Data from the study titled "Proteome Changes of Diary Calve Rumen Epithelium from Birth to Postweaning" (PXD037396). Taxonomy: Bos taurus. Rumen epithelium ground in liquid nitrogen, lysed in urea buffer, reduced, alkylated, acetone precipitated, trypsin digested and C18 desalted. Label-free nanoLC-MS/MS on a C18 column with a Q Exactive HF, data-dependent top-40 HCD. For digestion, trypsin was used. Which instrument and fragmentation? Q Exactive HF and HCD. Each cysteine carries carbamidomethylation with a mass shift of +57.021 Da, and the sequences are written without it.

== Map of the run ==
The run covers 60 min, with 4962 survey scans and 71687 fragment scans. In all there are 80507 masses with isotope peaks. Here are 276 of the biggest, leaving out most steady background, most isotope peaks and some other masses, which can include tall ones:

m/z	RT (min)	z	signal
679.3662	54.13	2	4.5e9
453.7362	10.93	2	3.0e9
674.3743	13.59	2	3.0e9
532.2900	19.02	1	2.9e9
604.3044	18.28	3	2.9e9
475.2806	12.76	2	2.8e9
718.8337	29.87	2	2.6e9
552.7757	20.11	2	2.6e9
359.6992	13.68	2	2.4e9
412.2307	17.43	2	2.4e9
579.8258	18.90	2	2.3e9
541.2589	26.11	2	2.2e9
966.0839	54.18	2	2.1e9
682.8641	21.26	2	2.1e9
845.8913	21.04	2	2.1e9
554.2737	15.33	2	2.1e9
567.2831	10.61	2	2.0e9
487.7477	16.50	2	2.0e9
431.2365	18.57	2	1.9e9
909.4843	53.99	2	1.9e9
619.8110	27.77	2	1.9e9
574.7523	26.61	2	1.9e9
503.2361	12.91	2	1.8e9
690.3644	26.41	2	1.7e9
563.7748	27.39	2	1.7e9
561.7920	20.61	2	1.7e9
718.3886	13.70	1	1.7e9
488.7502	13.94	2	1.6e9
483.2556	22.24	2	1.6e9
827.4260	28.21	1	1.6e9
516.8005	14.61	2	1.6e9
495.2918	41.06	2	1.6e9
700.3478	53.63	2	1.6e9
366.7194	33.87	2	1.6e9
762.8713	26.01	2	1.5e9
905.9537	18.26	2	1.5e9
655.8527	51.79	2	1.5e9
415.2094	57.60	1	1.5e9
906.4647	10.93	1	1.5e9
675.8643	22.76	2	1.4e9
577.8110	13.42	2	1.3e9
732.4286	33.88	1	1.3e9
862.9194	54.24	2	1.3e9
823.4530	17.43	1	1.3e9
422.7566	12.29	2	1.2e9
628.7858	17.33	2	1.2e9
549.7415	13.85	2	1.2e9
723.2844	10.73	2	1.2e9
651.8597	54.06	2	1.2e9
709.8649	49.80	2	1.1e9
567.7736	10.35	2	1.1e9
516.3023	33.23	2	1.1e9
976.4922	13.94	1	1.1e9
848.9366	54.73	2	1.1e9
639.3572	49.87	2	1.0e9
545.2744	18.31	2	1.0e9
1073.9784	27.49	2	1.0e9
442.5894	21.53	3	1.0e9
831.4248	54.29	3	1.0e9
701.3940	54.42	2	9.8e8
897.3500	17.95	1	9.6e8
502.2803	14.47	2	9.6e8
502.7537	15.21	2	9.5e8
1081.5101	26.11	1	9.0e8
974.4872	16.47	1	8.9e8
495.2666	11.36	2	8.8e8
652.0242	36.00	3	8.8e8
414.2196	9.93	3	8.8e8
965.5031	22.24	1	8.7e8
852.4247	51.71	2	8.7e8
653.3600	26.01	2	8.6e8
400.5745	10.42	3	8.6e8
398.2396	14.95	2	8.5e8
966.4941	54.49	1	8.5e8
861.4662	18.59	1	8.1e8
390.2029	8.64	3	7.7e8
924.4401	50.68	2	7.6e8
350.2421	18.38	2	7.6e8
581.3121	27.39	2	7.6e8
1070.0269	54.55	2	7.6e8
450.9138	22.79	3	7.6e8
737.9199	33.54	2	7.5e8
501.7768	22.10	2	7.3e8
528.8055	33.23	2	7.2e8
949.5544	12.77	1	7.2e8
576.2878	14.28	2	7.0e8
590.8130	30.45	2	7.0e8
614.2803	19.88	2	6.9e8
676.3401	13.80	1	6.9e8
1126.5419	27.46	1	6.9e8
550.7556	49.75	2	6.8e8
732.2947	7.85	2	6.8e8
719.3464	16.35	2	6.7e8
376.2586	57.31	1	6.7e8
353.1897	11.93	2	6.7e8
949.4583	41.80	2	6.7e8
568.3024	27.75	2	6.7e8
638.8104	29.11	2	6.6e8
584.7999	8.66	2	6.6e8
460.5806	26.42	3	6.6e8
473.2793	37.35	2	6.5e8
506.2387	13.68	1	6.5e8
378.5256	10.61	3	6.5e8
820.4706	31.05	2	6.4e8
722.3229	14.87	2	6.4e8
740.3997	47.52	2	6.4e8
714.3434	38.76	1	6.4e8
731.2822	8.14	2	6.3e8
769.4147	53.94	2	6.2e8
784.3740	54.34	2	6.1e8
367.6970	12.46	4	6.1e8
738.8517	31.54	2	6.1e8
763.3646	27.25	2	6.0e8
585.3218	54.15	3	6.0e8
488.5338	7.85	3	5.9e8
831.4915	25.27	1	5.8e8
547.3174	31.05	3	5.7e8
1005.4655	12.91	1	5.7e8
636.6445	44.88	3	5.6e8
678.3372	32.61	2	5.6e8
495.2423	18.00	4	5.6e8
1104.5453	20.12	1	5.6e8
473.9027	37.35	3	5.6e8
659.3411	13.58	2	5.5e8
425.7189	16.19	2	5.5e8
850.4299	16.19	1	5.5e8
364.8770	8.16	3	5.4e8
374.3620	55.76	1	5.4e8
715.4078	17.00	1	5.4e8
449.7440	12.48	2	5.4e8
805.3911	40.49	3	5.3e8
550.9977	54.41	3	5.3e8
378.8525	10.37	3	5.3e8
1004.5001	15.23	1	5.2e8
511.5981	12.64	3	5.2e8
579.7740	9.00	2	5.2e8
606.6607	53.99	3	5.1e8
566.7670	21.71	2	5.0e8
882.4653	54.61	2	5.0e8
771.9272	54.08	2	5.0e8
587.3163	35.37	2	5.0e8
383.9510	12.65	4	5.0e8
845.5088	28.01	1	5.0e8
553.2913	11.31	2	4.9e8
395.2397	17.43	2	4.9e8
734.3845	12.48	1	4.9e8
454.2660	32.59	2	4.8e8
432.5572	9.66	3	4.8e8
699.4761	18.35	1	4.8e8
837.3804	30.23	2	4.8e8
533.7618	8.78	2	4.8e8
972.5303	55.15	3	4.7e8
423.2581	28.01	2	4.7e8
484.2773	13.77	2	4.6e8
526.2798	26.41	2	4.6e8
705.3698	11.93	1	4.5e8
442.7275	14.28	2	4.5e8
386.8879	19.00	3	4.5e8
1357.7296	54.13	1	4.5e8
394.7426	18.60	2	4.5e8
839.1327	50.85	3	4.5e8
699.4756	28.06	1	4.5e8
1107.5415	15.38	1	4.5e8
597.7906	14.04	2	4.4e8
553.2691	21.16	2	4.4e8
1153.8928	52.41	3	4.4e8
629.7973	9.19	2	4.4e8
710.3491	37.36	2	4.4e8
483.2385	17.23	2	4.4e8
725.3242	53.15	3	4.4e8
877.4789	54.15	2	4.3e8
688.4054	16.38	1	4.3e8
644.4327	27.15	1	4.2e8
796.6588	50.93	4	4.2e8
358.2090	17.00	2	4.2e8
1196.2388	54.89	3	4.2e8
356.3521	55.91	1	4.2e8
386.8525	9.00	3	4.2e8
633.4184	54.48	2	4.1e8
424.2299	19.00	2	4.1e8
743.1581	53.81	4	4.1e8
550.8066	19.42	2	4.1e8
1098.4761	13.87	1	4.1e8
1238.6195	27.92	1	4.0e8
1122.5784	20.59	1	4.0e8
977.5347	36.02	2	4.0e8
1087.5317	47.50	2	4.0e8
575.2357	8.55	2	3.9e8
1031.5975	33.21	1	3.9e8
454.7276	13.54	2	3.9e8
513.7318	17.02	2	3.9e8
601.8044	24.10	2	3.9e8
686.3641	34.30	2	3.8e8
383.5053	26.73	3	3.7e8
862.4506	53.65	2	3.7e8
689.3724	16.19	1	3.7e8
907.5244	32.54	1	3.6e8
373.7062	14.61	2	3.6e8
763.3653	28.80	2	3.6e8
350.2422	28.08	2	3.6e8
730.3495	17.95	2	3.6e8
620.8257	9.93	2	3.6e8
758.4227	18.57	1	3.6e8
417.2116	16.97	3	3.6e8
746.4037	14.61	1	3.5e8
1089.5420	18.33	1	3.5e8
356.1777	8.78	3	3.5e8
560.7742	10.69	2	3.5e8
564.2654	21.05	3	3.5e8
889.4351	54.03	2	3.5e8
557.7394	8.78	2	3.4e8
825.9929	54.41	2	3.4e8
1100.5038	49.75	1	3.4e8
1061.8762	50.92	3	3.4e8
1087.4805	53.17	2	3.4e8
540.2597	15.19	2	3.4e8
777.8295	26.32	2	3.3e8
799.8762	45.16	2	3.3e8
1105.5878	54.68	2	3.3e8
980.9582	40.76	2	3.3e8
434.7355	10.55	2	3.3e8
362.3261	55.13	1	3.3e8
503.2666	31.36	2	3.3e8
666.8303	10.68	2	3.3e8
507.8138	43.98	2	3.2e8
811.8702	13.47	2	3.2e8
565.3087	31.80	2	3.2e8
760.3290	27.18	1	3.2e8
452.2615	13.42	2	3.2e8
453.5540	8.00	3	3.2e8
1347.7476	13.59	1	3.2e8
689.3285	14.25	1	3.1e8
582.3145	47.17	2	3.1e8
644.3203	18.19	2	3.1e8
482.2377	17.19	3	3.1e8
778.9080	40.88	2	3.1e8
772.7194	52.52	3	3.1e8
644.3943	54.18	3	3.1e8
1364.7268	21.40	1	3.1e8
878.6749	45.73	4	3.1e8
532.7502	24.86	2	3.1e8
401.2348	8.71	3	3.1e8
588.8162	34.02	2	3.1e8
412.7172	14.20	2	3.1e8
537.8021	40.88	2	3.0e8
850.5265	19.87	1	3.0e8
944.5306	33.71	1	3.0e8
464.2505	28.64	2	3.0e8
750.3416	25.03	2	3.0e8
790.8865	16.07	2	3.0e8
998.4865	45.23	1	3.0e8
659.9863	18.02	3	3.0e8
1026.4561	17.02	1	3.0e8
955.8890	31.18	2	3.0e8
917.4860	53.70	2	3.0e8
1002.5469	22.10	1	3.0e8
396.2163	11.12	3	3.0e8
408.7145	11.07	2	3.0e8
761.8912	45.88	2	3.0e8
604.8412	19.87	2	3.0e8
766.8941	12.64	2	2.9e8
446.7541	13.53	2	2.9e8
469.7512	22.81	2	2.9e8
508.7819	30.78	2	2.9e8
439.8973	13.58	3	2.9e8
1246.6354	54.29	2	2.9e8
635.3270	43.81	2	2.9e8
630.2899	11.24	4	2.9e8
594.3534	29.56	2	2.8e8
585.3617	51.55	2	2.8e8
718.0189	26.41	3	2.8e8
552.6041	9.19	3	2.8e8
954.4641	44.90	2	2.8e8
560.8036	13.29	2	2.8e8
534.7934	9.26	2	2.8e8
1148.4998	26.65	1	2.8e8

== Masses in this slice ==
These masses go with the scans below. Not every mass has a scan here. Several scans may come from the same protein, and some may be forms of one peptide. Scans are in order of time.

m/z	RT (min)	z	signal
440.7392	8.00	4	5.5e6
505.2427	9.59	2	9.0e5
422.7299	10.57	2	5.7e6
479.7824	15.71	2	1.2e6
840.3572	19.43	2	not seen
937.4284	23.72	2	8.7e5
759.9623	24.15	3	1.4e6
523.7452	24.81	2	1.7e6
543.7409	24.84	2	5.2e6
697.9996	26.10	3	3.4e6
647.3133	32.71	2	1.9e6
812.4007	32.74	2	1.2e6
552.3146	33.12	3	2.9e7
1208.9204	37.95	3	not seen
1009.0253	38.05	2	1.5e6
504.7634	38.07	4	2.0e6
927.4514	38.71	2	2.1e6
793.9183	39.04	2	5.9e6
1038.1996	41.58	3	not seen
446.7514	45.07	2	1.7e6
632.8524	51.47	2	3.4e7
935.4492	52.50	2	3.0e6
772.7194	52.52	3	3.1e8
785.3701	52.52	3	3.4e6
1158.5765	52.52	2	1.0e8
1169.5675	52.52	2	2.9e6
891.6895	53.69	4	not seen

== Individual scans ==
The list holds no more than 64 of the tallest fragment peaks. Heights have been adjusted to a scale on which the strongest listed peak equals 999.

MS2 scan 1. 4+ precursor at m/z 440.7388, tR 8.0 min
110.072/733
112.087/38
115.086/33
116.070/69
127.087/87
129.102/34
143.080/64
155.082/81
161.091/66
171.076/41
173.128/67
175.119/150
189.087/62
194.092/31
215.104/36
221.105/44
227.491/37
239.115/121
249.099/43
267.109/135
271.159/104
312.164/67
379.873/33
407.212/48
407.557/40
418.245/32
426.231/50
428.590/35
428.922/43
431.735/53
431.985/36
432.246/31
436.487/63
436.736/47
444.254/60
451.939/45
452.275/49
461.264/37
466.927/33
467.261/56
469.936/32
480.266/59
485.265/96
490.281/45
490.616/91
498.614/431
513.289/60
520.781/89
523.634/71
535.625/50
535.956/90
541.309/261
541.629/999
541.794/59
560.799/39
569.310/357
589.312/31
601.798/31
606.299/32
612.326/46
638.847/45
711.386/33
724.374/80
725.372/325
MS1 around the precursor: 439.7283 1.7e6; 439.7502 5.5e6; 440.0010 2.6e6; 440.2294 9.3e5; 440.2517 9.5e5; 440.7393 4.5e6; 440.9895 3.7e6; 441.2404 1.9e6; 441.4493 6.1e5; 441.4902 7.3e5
Assigned peaks: 175.12: y1, 444.25: y4, 541.31: y5, 271.16: y5++, 485.27: y9++, 520.78: y10++, 569.31: y11++, 379.87: y11+++, 498.61: y14+++, 541.63: y15+++, 267.11: b2, 312.16: b5++, 407.21: b11+++, 560.80: y11-NH3++, 638.85: y12-NH3++, 249.10: b2-H2O, 606.30: b5-NH3, 601.80: b11-NH3++, 239.12: a2, 436.49: parent-NH3++++, 110.07: H immonium, 112.09: R-NH3 immonium, 436.74: parent-NH3++++ isotope
Proposed sequence: HESLRPAGQSRPPTAR
How sure: very strong, 99%
Protein: DCC-interacting protein 13-alpha (APPL1, A5PKI0)

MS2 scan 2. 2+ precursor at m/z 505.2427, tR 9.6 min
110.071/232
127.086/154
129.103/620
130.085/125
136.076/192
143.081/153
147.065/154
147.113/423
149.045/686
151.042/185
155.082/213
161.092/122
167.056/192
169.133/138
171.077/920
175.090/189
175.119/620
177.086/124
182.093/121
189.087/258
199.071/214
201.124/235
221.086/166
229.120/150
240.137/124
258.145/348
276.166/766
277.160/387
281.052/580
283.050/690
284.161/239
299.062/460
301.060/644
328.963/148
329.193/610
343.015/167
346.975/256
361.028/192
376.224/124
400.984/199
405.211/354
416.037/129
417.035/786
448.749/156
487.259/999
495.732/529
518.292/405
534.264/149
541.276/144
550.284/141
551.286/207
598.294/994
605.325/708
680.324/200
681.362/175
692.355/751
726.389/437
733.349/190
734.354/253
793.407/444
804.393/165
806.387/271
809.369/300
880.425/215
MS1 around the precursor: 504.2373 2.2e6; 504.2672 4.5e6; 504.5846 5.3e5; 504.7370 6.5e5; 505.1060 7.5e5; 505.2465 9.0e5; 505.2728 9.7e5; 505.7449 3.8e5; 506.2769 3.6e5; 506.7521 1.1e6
Assigned peaks: 175.12: y1, 276.17: y2, 405.21: y3, 518.29: y4, 605.33: y5, 692.36: y6, 793.41: y7, 880.43: y8, 199.07: b2-H2O, 189.09: a2
Proposed sequence: ESTSSLETR
How sure: very strong, 99%
Protein: Prefoldin subunit 3 (VBP1, Q2TBX2)

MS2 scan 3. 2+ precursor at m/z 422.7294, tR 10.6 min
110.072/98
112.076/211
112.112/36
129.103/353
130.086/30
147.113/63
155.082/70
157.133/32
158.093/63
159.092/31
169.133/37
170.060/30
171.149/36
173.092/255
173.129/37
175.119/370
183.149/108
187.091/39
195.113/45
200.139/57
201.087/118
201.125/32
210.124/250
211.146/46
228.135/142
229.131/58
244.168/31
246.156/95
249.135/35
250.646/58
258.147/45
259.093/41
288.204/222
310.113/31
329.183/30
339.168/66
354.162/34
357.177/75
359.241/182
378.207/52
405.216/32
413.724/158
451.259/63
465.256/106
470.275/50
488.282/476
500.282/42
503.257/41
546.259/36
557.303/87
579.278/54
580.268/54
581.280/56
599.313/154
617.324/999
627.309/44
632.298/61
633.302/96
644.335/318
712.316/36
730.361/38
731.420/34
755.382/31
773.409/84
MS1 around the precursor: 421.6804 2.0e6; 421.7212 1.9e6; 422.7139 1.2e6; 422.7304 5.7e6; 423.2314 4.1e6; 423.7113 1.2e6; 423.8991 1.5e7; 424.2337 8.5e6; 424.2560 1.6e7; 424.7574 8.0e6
Assigned peaks: 175.12: y1, 246.16: y2, 359.24: y3, 488.28: y4, 617.32: y5, 228.14: b2, 357.18: b3, 158.09: y1-NH3, 229.13: y2-NH3, 470.28: y4-H2O, 210.12: b2-H2O, 339.17: b3-H2O, 200.14: a2, 329.18: a3, 413.72: parent-H2O++, 259.09: int(EE)
Proposed sequence: VQEELAR
How sure: strong, 95%
Protein: E3 ubiquitin-protein ligase TRIM32 (TRIM32, F6RLZ6)

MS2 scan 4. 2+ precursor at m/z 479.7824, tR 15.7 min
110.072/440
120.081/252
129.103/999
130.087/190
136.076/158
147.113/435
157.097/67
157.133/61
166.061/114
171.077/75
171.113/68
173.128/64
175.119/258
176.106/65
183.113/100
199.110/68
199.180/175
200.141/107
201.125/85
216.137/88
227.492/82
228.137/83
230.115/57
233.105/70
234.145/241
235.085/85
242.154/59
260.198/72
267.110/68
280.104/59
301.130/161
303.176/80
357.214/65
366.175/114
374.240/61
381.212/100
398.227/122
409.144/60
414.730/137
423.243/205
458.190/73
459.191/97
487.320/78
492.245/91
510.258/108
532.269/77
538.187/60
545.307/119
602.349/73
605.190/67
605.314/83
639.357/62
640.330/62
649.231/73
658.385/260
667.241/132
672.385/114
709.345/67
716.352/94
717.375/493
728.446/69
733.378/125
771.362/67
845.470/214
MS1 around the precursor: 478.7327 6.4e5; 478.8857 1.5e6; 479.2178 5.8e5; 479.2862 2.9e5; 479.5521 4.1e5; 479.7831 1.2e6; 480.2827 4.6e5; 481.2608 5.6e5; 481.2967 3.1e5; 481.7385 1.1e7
Assigned peaks: 147.11: y1, 260.20: y2, 602.35: y6, 717.38: y7, 357.21: b3, 129.10: y1-H2O, 130.09: y1-NH3, 201.13: y4-NH3++
Proposed sequence: KLDPSGTLK
How sure: strong, 90%
Protein: SPG11 vesicle trafficking associated, spatacsin (SPG11, F1MEB4)

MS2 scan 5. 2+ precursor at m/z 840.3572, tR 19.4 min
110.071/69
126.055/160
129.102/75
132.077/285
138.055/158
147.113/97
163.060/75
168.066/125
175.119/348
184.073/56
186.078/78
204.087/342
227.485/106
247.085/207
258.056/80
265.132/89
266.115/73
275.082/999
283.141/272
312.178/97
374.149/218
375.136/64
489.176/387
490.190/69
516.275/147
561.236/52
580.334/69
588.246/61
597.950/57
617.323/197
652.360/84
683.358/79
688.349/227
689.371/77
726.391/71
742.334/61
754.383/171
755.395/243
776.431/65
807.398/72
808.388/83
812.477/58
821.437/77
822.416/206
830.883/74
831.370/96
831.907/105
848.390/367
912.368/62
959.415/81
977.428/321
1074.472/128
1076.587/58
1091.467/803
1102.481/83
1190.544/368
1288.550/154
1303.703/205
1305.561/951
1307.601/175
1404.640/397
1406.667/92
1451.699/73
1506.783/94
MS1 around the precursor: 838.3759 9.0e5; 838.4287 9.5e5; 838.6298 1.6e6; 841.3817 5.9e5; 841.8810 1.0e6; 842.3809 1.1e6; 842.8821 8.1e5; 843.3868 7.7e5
Assigned peaks: 175.12: y1, 312.18: y2, 516.28: y4, 617.32: y5, 688.35: y6, 848.39: y7, 977.43: y8, 1091.47: y9, 1190.54: y10, 1305.56: y11, 1404.64: y12, 275.08: b2, 374.15: b3, 489.18: b4, 588.25: b5, 831.37: y7-NH3, 959.42: y8-H2O, 1288.55: y11-NH3, 258.06: b2-NH3, 247.09: a2, 375.14: int(CVD), 110.07: H immonium
Proposed sequence: NCVDVNECATGFHR as its M+1 isotope
How sure: very strong, 99%
Protein: Nidogen-2 (NID2, A7E306)

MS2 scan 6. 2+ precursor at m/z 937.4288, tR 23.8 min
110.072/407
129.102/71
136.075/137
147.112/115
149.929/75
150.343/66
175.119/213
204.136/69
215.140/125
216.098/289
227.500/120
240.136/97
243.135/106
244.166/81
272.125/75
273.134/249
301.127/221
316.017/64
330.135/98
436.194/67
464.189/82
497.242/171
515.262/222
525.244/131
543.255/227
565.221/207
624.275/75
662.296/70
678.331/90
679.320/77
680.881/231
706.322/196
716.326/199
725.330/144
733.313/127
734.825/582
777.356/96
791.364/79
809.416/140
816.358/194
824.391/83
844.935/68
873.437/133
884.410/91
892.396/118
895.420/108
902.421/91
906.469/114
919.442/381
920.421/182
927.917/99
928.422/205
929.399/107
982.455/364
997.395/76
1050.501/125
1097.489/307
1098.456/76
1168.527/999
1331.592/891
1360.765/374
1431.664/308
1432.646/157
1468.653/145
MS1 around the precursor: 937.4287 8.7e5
Assigned peaks: 175.12: y1, 624.28: y5, 725.33: y6, 824.39: y7, 895.42: y8, 982.46: y9, 1097.49: y10, 1168.53: y11, 1331.59: y12, 1468.65: y13, 734.83: y13++, 816.36: y14++, 243.14: b2, 543.26: b4, 706.32: b5, 777.36: b6, 892.40: b7, 525.24: b4-H2O, 215.14: a2, 515.26: a4, 928.42: parent-H2O++, 273.13: int(YH-CO), 301.13: int(YH), 464.19: int(YHY), 110.07: H immonium, 136.08: Y immonium
Proposed sequence: ELYHYADSAVTCTSTR
How sure: very strong, 99%
Protein: Nidogen-2 (NID2, A7E306)

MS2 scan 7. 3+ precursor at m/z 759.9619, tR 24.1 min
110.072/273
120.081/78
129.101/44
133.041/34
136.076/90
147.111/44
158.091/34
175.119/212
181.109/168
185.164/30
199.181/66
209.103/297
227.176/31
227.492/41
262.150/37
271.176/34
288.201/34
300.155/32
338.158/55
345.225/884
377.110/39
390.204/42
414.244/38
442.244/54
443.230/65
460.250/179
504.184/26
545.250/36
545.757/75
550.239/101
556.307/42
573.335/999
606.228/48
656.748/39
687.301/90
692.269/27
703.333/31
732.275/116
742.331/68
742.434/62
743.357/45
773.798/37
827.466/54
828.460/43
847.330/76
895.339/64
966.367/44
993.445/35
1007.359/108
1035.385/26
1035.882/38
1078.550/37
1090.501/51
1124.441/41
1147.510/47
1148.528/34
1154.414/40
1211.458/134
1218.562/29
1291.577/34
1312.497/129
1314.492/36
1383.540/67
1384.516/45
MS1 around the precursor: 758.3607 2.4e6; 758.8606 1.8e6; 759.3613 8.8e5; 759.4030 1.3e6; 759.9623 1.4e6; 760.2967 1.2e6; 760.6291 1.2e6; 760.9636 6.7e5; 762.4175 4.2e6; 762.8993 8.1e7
Assigned peaks: 175.12: y1, 262.15: y2, 390.20: y3, 550.24: y4, 687.30: y5, 847.33: y6, 1007.36: y7, 504.18: y7++, 1154.41: y8, 1211.46: y9, 606.23: y9++, 1312.50: y10, 656.75: y10++, 1383.54: y11, 692.27: y11++, 773.80: y12++, 1035.39: y16++, 209.10: b2, 732.28: b6, 895.34: b7, 966.37: b8, 1124.44: b10, 158.09: y1-NH3, 338.16: b3-H2O, 181.11: a2, 377.11: int(CTD), 110.07: H immonium, 120.08: F immonium, 133.04: C(cam) immonium, 136.08: Y immonium, 1035.88: y16++ isotope
Proposed sequence: HAFCTDYATGFCCHCQSR
How sure: very strong, 99%
Protein: Nidogen-2 (NID2, A7E306)

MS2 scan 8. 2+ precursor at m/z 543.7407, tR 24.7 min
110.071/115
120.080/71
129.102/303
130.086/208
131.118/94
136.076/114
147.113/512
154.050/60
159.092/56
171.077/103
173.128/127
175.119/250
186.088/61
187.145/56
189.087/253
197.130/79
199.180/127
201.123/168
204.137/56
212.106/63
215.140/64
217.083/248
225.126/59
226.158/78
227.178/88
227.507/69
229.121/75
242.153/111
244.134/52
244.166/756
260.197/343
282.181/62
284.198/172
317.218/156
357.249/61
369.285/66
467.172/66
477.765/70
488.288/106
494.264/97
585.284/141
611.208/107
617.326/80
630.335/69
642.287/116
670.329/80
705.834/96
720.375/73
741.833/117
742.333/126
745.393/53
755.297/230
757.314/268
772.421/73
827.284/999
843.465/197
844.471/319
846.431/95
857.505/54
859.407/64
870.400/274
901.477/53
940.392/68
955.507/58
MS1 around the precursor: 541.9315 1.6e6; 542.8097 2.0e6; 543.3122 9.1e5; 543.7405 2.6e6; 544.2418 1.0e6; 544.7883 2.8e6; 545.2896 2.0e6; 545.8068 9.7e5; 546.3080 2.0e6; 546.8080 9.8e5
Assigned peaks: 147.11: y1, 260.20: y2, 757.31: y6, 870.40: y7, 217.08: b2, 467.17: b4, 827.28: b7, 129.10: y1-H2O, 130.09: y1-NH3, 189.09: a2
Proposed sequence: SEIDMNDIK and a sodium ion in place of a proton (+21.982 Da), position not fixed by the fragments
How sure: strong, 90%
Protein: Annexin A1 (ANXA1, P46193)

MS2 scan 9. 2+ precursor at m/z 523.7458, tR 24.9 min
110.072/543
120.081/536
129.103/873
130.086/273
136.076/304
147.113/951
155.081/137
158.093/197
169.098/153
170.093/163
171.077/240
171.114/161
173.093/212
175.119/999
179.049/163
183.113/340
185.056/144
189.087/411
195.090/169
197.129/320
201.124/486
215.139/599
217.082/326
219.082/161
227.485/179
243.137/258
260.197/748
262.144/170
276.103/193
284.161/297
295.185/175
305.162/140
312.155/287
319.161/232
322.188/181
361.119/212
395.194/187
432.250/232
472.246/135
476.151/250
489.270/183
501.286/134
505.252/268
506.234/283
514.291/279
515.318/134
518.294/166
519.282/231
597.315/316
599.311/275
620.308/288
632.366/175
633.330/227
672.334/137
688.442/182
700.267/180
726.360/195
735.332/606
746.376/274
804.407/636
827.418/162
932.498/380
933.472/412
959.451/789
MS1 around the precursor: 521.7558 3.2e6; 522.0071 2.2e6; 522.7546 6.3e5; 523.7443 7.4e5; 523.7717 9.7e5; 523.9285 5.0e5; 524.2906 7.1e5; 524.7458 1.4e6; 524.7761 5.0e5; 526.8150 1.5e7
Assigned peaks: 147.11: y1, 260.20: y2, 489.27: y4, 620.31: y5, 735.33: y6, 959.45: y8, 312.16: b3, 129.10: y1-H2O, 130.09: y1-NH3, 171.08: a2, 284.16: a3, 361.12: int(DMN)
Proposed sequence: SE(-h2o)IDMNDIK
How sure: very weak, 30%
Other contenders: S(-h2o)EIDMNDIK (very weak, 30%); SEID(-h2o)MNDIK (very weak, 5%)
Protein: Annexin A1 (ANXA1, P46193), if the peptide is right

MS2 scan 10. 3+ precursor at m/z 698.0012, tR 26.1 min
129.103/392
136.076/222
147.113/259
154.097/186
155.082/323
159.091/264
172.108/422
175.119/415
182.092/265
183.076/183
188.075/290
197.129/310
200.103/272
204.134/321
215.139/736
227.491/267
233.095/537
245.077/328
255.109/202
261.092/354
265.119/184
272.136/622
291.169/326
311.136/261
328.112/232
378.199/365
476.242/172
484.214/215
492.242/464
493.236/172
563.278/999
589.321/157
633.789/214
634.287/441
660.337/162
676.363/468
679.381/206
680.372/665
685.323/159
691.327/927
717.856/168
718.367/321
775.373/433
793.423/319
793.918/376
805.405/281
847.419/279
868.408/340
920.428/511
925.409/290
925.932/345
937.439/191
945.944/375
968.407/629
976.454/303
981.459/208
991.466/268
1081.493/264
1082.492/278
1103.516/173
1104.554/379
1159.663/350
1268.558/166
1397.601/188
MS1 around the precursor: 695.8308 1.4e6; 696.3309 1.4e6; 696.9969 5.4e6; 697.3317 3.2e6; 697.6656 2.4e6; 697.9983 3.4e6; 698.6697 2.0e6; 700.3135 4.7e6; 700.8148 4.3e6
Assigned peaks: 175.12: y1, 476.24: y4, 589.32: y5, 718.37: y6, 847.42: y7, 976.45: y8, 1104.55: y9, 660.34: y11++, 717.86: y12++, 775.37: y13++, 868.41: y14++, 215.14: a2, 159.09: W immonium
Proposed sequence: ELNWDDSKKEEELETAR
How sure: very strong, 99%
Protein: Glycerol-3-phosphate dehydrogenase, mitochondrial (GPD2, A6QLU1)

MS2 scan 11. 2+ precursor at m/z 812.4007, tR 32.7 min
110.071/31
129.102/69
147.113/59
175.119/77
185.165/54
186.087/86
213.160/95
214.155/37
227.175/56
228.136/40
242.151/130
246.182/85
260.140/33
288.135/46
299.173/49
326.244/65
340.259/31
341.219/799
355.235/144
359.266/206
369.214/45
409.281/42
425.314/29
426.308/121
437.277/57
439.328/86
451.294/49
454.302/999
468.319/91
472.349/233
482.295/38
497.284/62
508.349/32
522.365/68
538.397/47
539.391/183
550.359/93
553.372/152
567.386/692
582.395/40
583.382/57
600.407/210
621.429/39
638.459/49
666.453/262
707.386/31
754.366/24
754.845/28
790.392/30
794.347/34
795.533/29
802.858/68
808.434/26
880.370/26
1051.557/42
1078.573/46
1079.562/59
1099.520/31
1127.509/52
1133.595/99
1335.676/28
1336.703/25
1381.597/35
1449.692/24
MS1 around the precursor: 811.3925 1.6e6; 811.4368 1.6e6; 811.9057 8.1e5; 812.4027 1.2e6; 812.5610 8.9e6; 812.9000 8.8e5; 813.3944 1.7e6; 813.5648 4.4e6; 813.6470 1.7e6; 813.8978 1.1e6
Assigned peaks: no ion series assigned
Proposed sequence: unidentified

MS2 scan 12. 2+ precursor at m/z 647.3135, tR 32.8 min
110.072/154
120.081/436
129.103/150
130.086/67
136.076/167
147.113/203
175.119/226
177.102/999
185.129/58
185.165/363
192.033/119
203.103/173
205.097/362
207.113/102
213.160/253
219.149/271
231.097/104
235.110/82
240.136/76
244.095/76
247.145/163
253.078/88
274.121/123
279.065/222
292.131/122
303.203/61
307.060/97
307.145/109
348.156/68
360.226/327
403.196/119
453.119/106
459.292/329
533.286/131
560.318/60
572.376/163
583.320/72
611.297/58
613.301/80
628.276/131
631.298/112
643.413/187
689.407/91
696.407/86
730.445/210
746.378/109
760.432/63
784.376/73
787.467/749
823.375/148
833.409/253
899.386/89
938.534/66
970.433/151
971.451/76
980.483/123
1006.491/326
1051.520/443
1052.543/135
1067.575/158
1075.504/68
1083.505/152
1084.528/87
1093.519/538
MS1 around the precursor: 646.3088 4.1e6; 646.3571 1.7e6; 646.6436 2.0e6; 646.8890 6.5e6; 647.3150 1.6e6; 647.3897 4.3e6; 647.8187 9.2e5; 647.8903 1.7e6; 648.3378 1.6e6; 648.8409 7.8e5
Assigned peaks: no ion series assigned
Proposed sequence: none found

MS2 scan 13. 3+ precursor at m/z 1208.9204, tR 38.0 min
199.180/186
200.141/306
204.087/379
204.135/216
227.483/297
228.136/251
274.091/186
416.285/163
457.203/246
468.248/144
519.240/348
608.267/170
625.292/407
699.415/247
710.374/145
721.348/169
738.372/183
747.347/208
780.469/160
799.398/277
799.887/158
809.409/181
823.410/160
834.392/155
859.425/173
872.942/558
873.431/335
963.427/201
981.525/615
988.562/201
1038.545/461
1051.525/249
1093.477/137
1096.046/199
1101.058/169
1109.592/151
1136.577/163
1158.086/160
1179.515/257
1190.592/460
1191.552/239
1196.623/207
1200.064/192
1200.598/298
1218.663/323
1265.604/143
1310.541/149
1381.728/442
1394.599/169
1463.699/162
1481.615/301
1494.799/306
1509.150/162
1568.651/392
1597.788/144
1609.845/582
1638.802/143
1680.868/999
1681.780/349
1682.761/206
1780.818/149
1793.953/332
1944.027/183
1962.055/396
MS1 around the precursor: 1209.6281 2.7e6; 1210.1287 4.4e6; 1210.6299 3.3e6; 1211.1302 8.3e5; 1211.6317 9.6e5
Assigned peaks: 204.14: y2, 519.24: y5, 747.35: y7, 834.39: y8, 963.43: y9, 1179.52: y11, 1394.60: y13, 1481.62: y14, 1568.65: y15, 1780.82: y17, 699.42: b7, 1109.59: b11, 1196.62: b12, 1597.79: b16, 799.40: b16++, 872.94: b17++, 199.18: a2
Proposed sequence: LIAASSRPNQASSEGQFVVLSSSQSEESDLGEEGK as its M+1 isotope
How sure: strong, 90%
Protein: DCC-interacting protein 13-alpha (APPL1, A5PKI0)

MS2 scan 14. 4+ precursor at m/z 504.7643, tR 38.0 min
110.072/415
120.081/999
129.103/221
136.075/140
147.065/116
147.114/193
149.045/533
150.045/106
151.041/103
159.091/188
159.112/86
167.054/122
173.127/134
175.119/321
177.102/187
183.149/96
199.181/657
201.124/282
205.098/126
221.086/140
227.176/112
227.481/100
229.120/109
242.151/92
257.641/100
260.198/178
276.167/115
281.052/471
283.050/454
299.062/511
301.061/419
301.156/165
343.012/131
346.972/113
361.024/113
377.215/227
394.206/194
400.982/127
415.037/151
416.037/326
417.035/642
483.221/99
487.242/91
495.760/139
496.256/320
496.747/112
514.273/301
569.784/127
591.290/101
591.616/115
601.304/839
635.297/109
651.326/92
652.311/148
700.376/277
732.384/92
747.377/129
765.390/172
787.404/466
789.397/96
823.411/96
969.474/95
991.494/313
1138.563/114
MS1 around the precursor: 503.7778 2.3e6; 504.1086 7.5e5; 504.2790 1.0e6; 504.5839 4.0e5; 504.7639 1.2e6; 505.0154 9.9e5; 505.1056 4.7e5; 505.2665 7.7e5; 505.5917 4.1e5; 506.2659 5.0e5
Assigned peaks: 175.12: y1, 276.17: y2, 377.22: y3, 514.27: y4, 257.64: y4++, 601.30: y5, 301.16: y5++, 700.38: y6, 787.40: y7, 394.21: y7++, 991.49: y9, 496.26: y9++, 1138.56: y10, 569.78: y10++, 227.18: b2, 765.39: b7, 487.24: y9-H2O++, 747.38: b7-H2O, 199.18: a2, 173.13: int(SI-CO), 177.10: int(FG-CO), 201.12: int(SI), 205.10: int(FG), 242.15: int(LQ), 110.07: H immonium, 120.08: F immonium
Proposed sequence: LLQEHGSIFGFSVSHTTR
How sure: very strong, 99%
Protein: Guanylate kinase (GUK1, P46195)

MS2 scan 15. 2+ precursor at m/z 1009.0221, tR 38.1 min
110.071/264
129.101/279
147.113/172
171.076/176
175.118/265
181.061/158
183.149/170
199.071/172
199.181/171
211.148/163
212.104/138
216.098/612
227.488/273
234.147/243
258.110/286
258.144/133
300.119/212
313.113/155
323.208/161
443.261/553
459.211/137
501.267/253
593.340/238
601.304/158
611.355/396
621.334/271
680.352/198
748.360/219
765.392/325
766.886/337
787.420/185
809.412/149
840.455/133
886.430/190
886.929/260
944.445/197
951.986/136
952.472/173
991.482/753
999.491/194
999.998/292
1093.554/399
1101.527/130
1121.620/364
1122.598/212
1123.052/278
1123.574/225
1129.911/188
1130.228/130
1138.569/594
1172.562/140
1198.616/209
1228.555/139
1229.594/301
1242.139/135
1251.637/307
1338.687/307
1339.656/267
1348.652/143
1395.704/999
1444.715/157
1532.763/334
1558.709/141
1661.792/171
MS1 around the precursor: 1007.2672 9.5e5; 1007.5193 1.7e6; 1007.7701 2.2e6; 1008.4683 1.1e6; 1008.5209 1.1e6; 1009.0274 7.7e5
Assigned peaks: 175.12: y1, 601.30: y5, 787.42: y7, 991.48: y9, 1138.57: y10, 1251.64: y11, 1338.69: y12, 1395.70: y13, 1532.76: y14, 766.89: y14++, 1661.79: y15, 951.99: y17++, 621.33: b5, 765.39: b7, 886.43: y16-H2O++, 886.93: y16-NH3++, 748.36: b7-NH3, 199.18: a2, 593.34: a5, 1000.00: parent-NH3++, 258.11: int(QE), 258.14: int(GSI), 110.07: H immonium
Proposed sequence: LLQEHGSIFGFSVSHTTR as its M+1 isotope
How sure: very strong, 99%
Protein: Guanylate kinase (GUK1, P46195)

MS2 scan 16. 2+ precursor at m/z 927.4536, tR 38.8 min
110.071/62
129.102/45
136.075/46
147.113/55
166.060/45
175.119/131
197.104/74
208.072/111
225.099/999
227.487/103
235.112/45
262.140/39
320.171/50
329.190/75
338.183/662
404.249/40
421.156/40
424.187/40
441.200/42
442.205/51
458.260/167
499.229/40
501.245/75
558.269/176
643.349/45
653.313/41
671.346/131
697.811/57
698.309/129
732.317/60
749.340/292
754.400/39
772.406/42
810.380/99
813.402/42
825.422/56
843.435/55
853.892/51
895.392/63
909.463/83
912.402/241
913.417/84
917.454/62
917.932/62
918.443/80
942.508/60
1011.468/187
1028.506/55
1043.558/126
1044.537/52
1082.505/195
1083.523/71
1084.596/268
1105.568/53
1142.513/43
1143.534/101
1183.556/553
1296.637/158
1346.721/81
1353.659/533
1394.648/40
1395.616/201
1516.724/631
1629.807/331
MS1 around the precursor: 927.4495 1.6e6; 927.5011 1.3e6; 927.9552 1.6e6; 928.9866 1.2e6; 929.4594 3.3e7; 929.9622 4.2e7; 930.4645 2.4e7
Assigned peaks: 175.12: y1, 329.19: y3, 749.34: y6, 912.40: y7, 1011.47: y8, 1082.51: y9, 1183.56: y10, 1296.64: y11, 1353.66: y12, 1516.72: y13, 1629.81: y14, 225.10: b2, 338.18: b3, 501.25: b4, 558.27: b5, 671.35: b6, 772.41: b7, 843.44: b8, 942.51: b9, 1105.57: b10, 732.32: y6-NH3, 320.17: b3-H2O, 825.42: b8-H2O, 197.10: a2, 918.44: parent-H2O++, 421.16: int(PYC), 424.19: int(YPY), 110.07: H immonium, 136.08: Y immonium
Proposed sequence: SHLYGITAVYPYCPGR
How sure: very strong, 99%
Protein: Nidogen-2 (NID2, A7E306)

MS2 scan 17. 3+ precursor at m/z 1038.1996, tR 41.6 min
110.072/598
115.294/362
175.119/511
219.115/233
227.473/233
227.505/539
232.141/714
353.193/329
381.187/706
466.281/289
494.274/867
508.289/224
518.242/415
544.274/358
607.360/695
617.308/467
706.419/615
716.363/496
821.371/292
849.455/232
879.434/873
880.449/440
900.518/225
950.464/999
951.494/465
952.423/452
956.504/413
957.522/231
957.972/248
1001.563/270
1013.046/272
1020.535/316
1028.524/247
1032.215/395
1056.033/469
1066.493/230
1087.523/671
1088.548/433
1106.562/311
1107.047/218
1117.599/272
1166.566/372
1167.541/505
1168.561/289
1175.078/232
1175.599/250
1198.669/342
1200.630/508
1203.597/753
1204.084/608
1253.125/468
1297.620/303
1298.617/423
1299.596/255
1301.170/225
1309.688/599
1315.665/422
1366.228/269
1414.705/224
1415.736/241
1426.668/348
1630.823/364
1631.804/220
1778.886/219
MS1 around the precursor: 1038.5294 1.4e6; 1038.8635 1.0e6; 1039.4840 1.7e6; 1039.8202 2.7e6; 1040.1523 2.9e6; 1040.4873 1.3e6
Assigned peaks: 175.12: y1, 232.14: y2, 518.24: y5, 617.31: y6, 716.36: y7, 879.43: y8, 950.46: y9, 1087.52: y10, 544.27: y10++, 1200.63: y11, 1315.67: y12, 1414.71: y13, 1630.82: y15, 957.97: y17++, 1056.03: y19++, 1106.56: y20++, 1175.08: y21++, 1203.60: y22++, 1253.13: y23++, 1309.69: y24++, 1366.23: y25++, 381.19: b4, 494.27: b5, 607.36: b6, 706.42: b7, 900.52: b9, 1001.56: b10, 849.46: b16++, 956.50: b18++, 1013.05: b19++, 1297.62: y12-H2O, 1298.62: y12-NH3, 880.45: y16-H2O++, 1166.57: y21-NH3++, 1301.17: y24-NH3++, 466.28: a5, 1032.22: parent-NH3+++, 110.07: H immonium
Proposed sequence: VSGHLLVGHTPVHFTDVDLHAYVVGNDGR as its M+1 isotope
How sure: very strong, 99%
Protein: Nidogen-2 (NID2, A7E306)

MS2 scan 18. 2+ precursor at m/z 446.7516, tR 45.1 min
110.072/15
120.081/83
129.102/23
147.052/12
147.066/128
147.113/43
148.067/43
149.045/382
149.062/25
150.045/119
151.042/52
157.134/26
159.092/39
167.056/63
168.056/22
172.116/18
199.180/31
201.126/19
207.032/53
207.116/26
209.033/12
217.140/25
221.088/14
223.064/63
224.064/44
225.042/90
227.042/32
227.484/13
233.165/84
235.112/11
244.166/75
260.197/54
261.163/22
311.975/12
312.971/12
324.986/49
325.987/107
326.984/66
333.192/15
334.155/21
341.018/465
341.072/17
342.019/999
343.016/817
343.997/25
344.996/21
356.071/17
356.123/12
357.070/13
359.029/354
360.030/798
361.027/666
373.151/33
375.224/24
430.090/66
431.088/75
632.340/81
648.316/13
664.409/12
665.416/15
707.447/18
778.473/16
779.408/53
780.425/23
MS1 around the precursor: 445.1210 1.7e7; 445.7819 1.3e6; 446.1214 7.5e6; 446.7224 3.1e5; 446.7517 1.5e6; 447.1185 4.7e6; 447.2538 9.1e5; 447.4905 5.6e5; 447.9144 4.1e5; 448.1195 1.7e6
Assigned peaks: 147.11: y1, 260.20: y2, 375.22: y3, 632.34: y5, 779.41: y6, 261.16: b2, 129.10: y1-H2O, 233.17: a2, 120.08: F immonium, 159.09: W immonium
Proposed sequence: IFWADLK
How sure: strong, 90%
Protein: Transferrin receptor protein 1 (TFRC, A0AAA9U1C1)

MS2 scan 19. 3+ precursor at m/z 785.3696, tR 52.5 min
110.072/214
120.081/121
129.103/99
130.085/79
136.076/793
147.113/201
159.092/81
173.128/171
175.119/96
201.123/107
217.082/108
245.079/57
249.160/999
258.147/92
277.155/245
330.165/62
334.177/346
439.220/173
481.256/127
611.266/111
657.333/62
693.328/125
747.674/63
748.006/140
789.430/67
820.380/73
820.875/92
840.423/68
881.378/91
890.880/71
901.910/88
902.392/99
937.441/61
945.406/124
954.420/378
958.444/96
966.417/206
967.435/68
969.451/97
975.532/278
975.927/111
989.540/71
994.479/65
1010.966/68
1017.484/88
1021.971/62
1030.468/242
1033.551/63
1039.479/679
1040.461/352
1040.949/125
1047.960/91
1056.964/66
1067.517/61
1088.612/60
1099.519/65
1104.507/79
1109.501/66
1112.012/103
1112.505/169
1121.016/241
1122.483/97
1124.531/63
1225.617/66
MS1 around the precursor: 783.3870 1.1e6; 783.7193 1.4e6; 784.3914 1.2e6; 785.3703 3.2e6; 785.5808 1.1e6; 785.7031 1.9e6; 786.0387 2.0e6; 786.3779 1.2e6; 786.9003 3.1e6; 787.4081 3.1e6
Assigned peaks: 147.11: y1, 439.22: y3, 611.27: y5, 840.42: y7, 969.45: y8, 954.42: y16++, 1010.97: y17++, 1039.48: y18++, 693.33: y18+++, 1121.02: y19++, 747.67: y19+++, 277.16: b2, 334.18: b3, 958.44: b17++, 1104.51: b19++, 129.10: y1-H2O, 130.09: y1-NH3, 258.15: y2-H2O, 901.91: y15-H2O++, 902.39: y15-NH3++, 945.41: y16-H2O++, 1030.47: y18-H2O++, 1112.01: y19-H2O++, 1112.51: y19-NH3++, 249.16: a2, 173.13: int(IS-CO), 201.12: int(IS), 136.08: Y immonium, 748.01: y19+++ isotope
Proposed sequence: LYGISLCQAILDETKGDYEK and a potassium ion in place of a proton (+37.956 Da), position not fixed by the fragments
How sure: weak, 40%
Protein: Annexin A1 (ANXA1, P46193), if the peptide is right

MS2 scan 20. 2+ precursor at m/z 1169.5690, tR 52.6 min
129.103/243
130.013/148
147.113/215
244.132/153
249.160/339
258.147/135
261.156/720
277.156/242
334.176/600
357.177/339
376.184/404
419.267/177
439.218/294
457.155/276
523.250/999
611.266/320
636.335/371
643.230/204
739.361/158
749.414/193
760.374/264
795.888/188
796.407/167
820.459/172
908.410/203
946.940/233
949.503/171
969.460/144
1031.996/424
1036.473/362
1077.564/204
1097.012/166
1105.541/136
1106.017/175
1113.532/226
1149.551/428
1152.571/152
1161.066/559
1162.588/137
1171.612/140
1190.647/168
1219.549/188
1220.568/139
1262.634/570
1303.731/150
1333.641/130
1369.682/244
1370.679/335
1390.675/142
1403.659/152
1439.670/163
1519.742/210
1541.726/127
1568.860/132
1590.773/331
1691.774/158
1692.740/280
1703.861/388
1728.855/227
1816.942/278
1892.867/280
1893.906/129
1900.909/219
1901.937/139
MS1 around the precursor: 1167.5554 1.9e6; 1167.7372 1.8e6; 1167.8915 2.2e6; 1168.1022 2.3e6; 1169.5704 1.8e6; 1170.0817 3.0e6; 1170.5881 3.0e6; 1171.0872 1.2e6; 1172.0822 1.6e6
Assigned peaks: 147.11: y1, 439.22: y3, 611.27: y5, 739.36: y6, 969.46: y8, 1219.55: y10, 1403.66: y12, 1691.77: y14, 277.16: b2, 334.18: b3, 1369.68: b12, 1032.00: b18++, 129.10: y1-H2O, 258.15: y2-H2O, 249.16: a2, 1161.07: parent-NH3++, 1370.68: b12 isotope
Proposed sequence: LYGISLCQAILDETKGDYEK, carrying a sodium ion in place of a proton (+21.982 Da) at an undetermined site
How sure: strong, 90%
Protein: Annexin A1 (ANXA1, P46193)

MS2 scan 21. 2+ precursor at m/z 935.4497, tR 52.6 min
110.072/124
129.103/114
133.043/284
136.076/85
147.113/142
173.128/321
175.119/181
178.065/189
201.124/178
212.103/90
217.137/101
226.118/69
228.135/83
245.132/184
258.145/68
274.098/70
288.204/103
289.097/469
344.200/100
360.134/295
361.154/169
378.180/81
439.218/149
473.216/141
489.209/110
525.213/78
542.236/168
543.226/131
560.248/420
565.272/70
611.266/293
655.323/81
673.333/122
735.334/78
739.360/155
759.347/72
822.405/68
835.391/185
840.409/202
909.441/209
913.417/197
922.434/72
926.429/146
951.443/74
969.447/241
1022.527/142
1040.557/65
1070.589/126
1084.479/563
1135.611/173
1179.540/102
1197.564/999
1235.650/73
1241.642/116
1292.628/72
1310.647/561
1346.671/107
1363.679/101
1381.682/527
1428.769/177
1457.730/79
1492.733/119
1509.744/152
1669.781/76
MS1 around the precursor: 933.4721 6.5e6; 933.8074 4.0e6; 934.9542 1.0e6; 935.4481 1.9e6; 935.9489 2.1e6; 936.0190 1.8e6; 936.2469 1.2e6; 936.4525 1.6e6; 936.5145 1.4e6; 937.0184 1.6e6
Compared with scan 20, this peptide measures about 468.24 Da lighter. The two peak together, so the shorter may have broken off the longer in the ion source. Shared peaks include that scan's y1, y3, y5, y6 and y8.
Assigned peaks: 147.11: y1, 439.22: y3, 611.27: y5, 739.36: y6, 840.41: y7, 969.45: y8, 1084.48: y9, 1197.56: y10, 1310.65: y11, 1381.68: y12, 1509.74: y13, 1669.78: y14, 835.39: y14++, 201.12: b2, 361.15: b3, 489.21: b4, 560.25: b5, 673.33: b6, 129.10: y1-H2O, 258.15: y2-H2O, 822.41: y7-H2O, 951.44: y8-H2O, 1292.63: y11-H2O, 1363.68: y12-H2O, 542.24: b5-H2O, 543.23: b5-NH3, 655.32: b6-H2O, 173.13: a2, 289.10: int(CQ), 360.13: int(CQA), 473.22: int(LCQA), 133.04: C(cam) immonium, 136.08: Y immonium
Proposed sequence: SLCQAILDETKGDYEK
How sure: very strong, 99%
Protein: Annexin A1 (ANXA1, P46193)

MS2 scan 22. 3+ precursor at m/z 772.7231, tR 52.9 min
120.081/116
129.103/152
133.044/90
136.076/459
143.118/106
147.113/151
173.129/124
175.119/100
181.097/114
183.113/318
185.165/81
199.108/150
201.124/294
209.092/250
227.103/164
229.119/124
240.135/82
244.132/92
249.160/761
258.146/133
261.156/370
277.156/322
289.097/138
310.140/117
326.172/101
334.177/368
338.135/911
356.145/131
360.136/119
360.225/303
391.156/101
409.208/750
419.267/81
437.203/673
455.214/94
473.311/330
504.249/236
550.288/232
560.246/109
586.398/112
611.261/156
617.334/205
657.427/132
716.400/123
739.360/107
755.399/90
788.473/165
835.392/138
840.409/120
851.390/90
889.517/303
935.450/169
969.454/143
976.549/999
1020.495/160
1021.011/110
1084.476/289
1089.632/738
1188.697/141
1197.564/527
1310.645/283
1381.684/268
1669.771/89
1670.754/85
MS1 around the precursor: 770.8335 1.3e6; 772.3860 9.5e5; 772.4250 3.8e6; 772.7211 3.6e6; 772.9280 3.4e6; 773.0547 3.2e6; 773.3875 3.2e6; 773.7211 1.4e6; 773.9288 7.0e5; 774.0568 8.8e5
Against scan 20, the neutral mass is about 21.98 Da lighter. The peaks in common include that scan's b2, b3, y1, y5, y6 and y8. Shifted by that mass, divided by the ion's charge: that scan's b18++ to 1021.01, y10 to 1197.56, y12 to 1381.68, y14 to 1669.77.
Assigned peaks: 147.11: y1, 611.26: y5, 739.36: y6, 840.41: y7, 969.45: y8, 1084.48: y9, 1197.56: y10, 1310.65: y11, 1381.68: y12, 1669.77: y14, 835.39: y14++, 1020.50: y18++, 277.16: b2, 334.18: b3, 935.45: b8, 1021.01: b18++, 129.10: y1-H2O, 258.15: y2-H2O, 249.16: a2, 360.14: int(CQA), 133.04: C(cam) immonium, 136.08: Y immonium
Proposed sequence: LYGISLCQAILDETKGDYEK
How sure: very strong, 99%
Protein: Annexin A1 (ANXA1, P46193)

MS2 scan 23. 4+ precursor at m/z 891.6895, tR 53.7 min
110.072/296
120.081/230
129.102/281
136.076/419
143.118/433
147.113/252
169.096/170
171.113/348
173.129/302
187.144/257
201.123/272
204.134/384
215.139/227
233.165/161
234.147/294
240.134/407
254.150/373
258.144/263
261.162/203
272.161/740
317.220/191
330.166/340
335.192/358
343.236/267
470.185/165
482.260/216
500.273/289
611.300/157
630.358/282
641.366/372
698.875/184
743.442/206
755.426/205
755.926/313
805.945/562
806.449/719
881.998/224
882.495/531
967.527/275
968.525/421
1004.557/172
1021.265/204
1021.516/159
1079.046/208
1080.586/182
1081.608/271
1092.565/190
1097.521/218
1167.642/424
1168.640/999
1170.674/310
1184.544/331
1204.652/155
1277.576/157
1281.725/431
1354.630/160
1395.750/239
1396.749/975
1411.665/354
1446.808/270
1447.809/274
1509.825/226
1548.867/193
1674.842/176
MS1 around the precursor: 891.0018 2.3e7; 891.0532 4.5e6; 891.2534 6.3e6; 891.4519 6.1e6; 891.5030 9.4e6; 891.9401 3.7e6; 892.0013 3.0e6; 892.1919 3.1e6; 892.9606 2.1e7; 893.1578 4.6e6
Assigned peaks: 630.36: y5, 743.44: y6, 1004.56: y8, 1674.84: y14, 1097.52: b30+++, 110.07: H immonium, 120.08: F immonium
Proposed sequence: MTIAGTTDTPTDVTHHPIPSEEDINFILNEVR
How sure: weak, 60%
Protein: Glycerol-3-phosphate dehydrogenase, mitochondrial (GPD2, A6QLU1), if the peptide is right

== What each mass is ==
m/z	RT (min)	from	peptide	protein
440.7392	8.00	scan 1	HESLRPAGQSRPPTAR	APPL1
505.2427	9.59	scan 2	ESTSSLETR	VBP1
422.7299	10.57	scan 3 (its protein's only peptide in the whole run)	VQEELAR	TRIM32 (rests on one peptide)
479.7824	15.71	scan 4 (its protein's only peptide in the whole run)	KLDPSGTLK	SPG11 (rests on one peptide)
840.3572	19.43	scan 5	NCVDVNECATGFHR as its M+1 isotope	NID2
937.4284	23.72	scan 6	ELYHYADSAVTCTSTR	NID2
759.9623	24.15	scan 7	HAFCTDYATGFCCHCQSR	NID2
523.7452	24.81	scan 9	SE(-h2o)IDMNDIK (only a guess)	ANXA1, if the peptide is right
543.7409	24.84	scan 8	SEIDMNDIK and a sodium ion in place of a proton (+21.982 Da), position not fixed by the fragments	ANXA1
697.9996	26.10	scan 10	ELNWDDSKKEEELETAR	GPD2
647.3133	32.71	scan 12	not assigned	-
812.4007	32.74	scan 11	not assigned	-
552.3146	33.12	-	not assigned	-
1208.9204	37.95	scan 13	LIAASSRPNQASSEGQFVVLSSSQSEESDLGEEGK as its M+1 isotope	APPL1
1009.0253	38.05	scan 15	LLQEHGSIFGFSVSHTTR as its M+1 isotope	GUK1
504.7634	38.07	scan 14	LLQEHGSIFGFSVSHTTR	GUK1
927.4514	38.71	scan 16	SHLYGITAVYPYCPGR	NID2
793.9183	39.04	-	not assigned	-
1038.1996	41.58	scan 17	VSGHLLVGHTPVHFTDVDLHAYVVGNDGR as its M+1 isotope	NID2
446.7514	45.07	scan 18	IFWADLK	TFRC
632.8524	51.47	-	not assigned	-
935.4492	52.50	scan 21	SLCQAILDETKGDYEK	ANXA1
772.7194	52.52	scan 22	LYGISLCQAILDETKGDYEK	ANXA1
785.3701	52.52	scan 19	LYGISLCQAILDETKGDYEK + a potassium ion in place of a proton (+37.956 Da) (site open) (only a guess)	ANXA1, if the peptide is right
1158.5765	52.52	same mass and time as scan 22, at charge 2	LYGISLCQAILDETKGDYEK	ANXA1
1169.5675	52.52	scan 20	LYGISLCQAILDETKGDYEK, carrying a sodium ion in place of a proton (+21.982 Da) at an undetermined site	ANXA1
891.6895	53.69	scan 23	MTIAGTTDTPTDVTHHPIPSEEDINFILNEVR (uncertain)	GPD2, if the peptide is right

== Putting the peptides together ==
- Scans 1 and 13: 2 peptides of DCC-interacting protein 13-alpha (APPL1, A5PKI0). These scans cover residues 408-423 and 668-702 of its 708 residues.
- Scans 5, 6, 7, 16 and 17: 5 peptides of Nidogen-2 (NID2, A7E306). These scans cover residues 507-524, 545-573, 677-692, 807-820 and 1289-1304 of its 1305 residues.
- Scans 8, 20, 21 and 22: 3 peptides of Annexin A1 (ANXA1, P46193). These scans cover residues 304-312 and 318-337 of its 346 residues. Scans 9 and 19 may belong here too.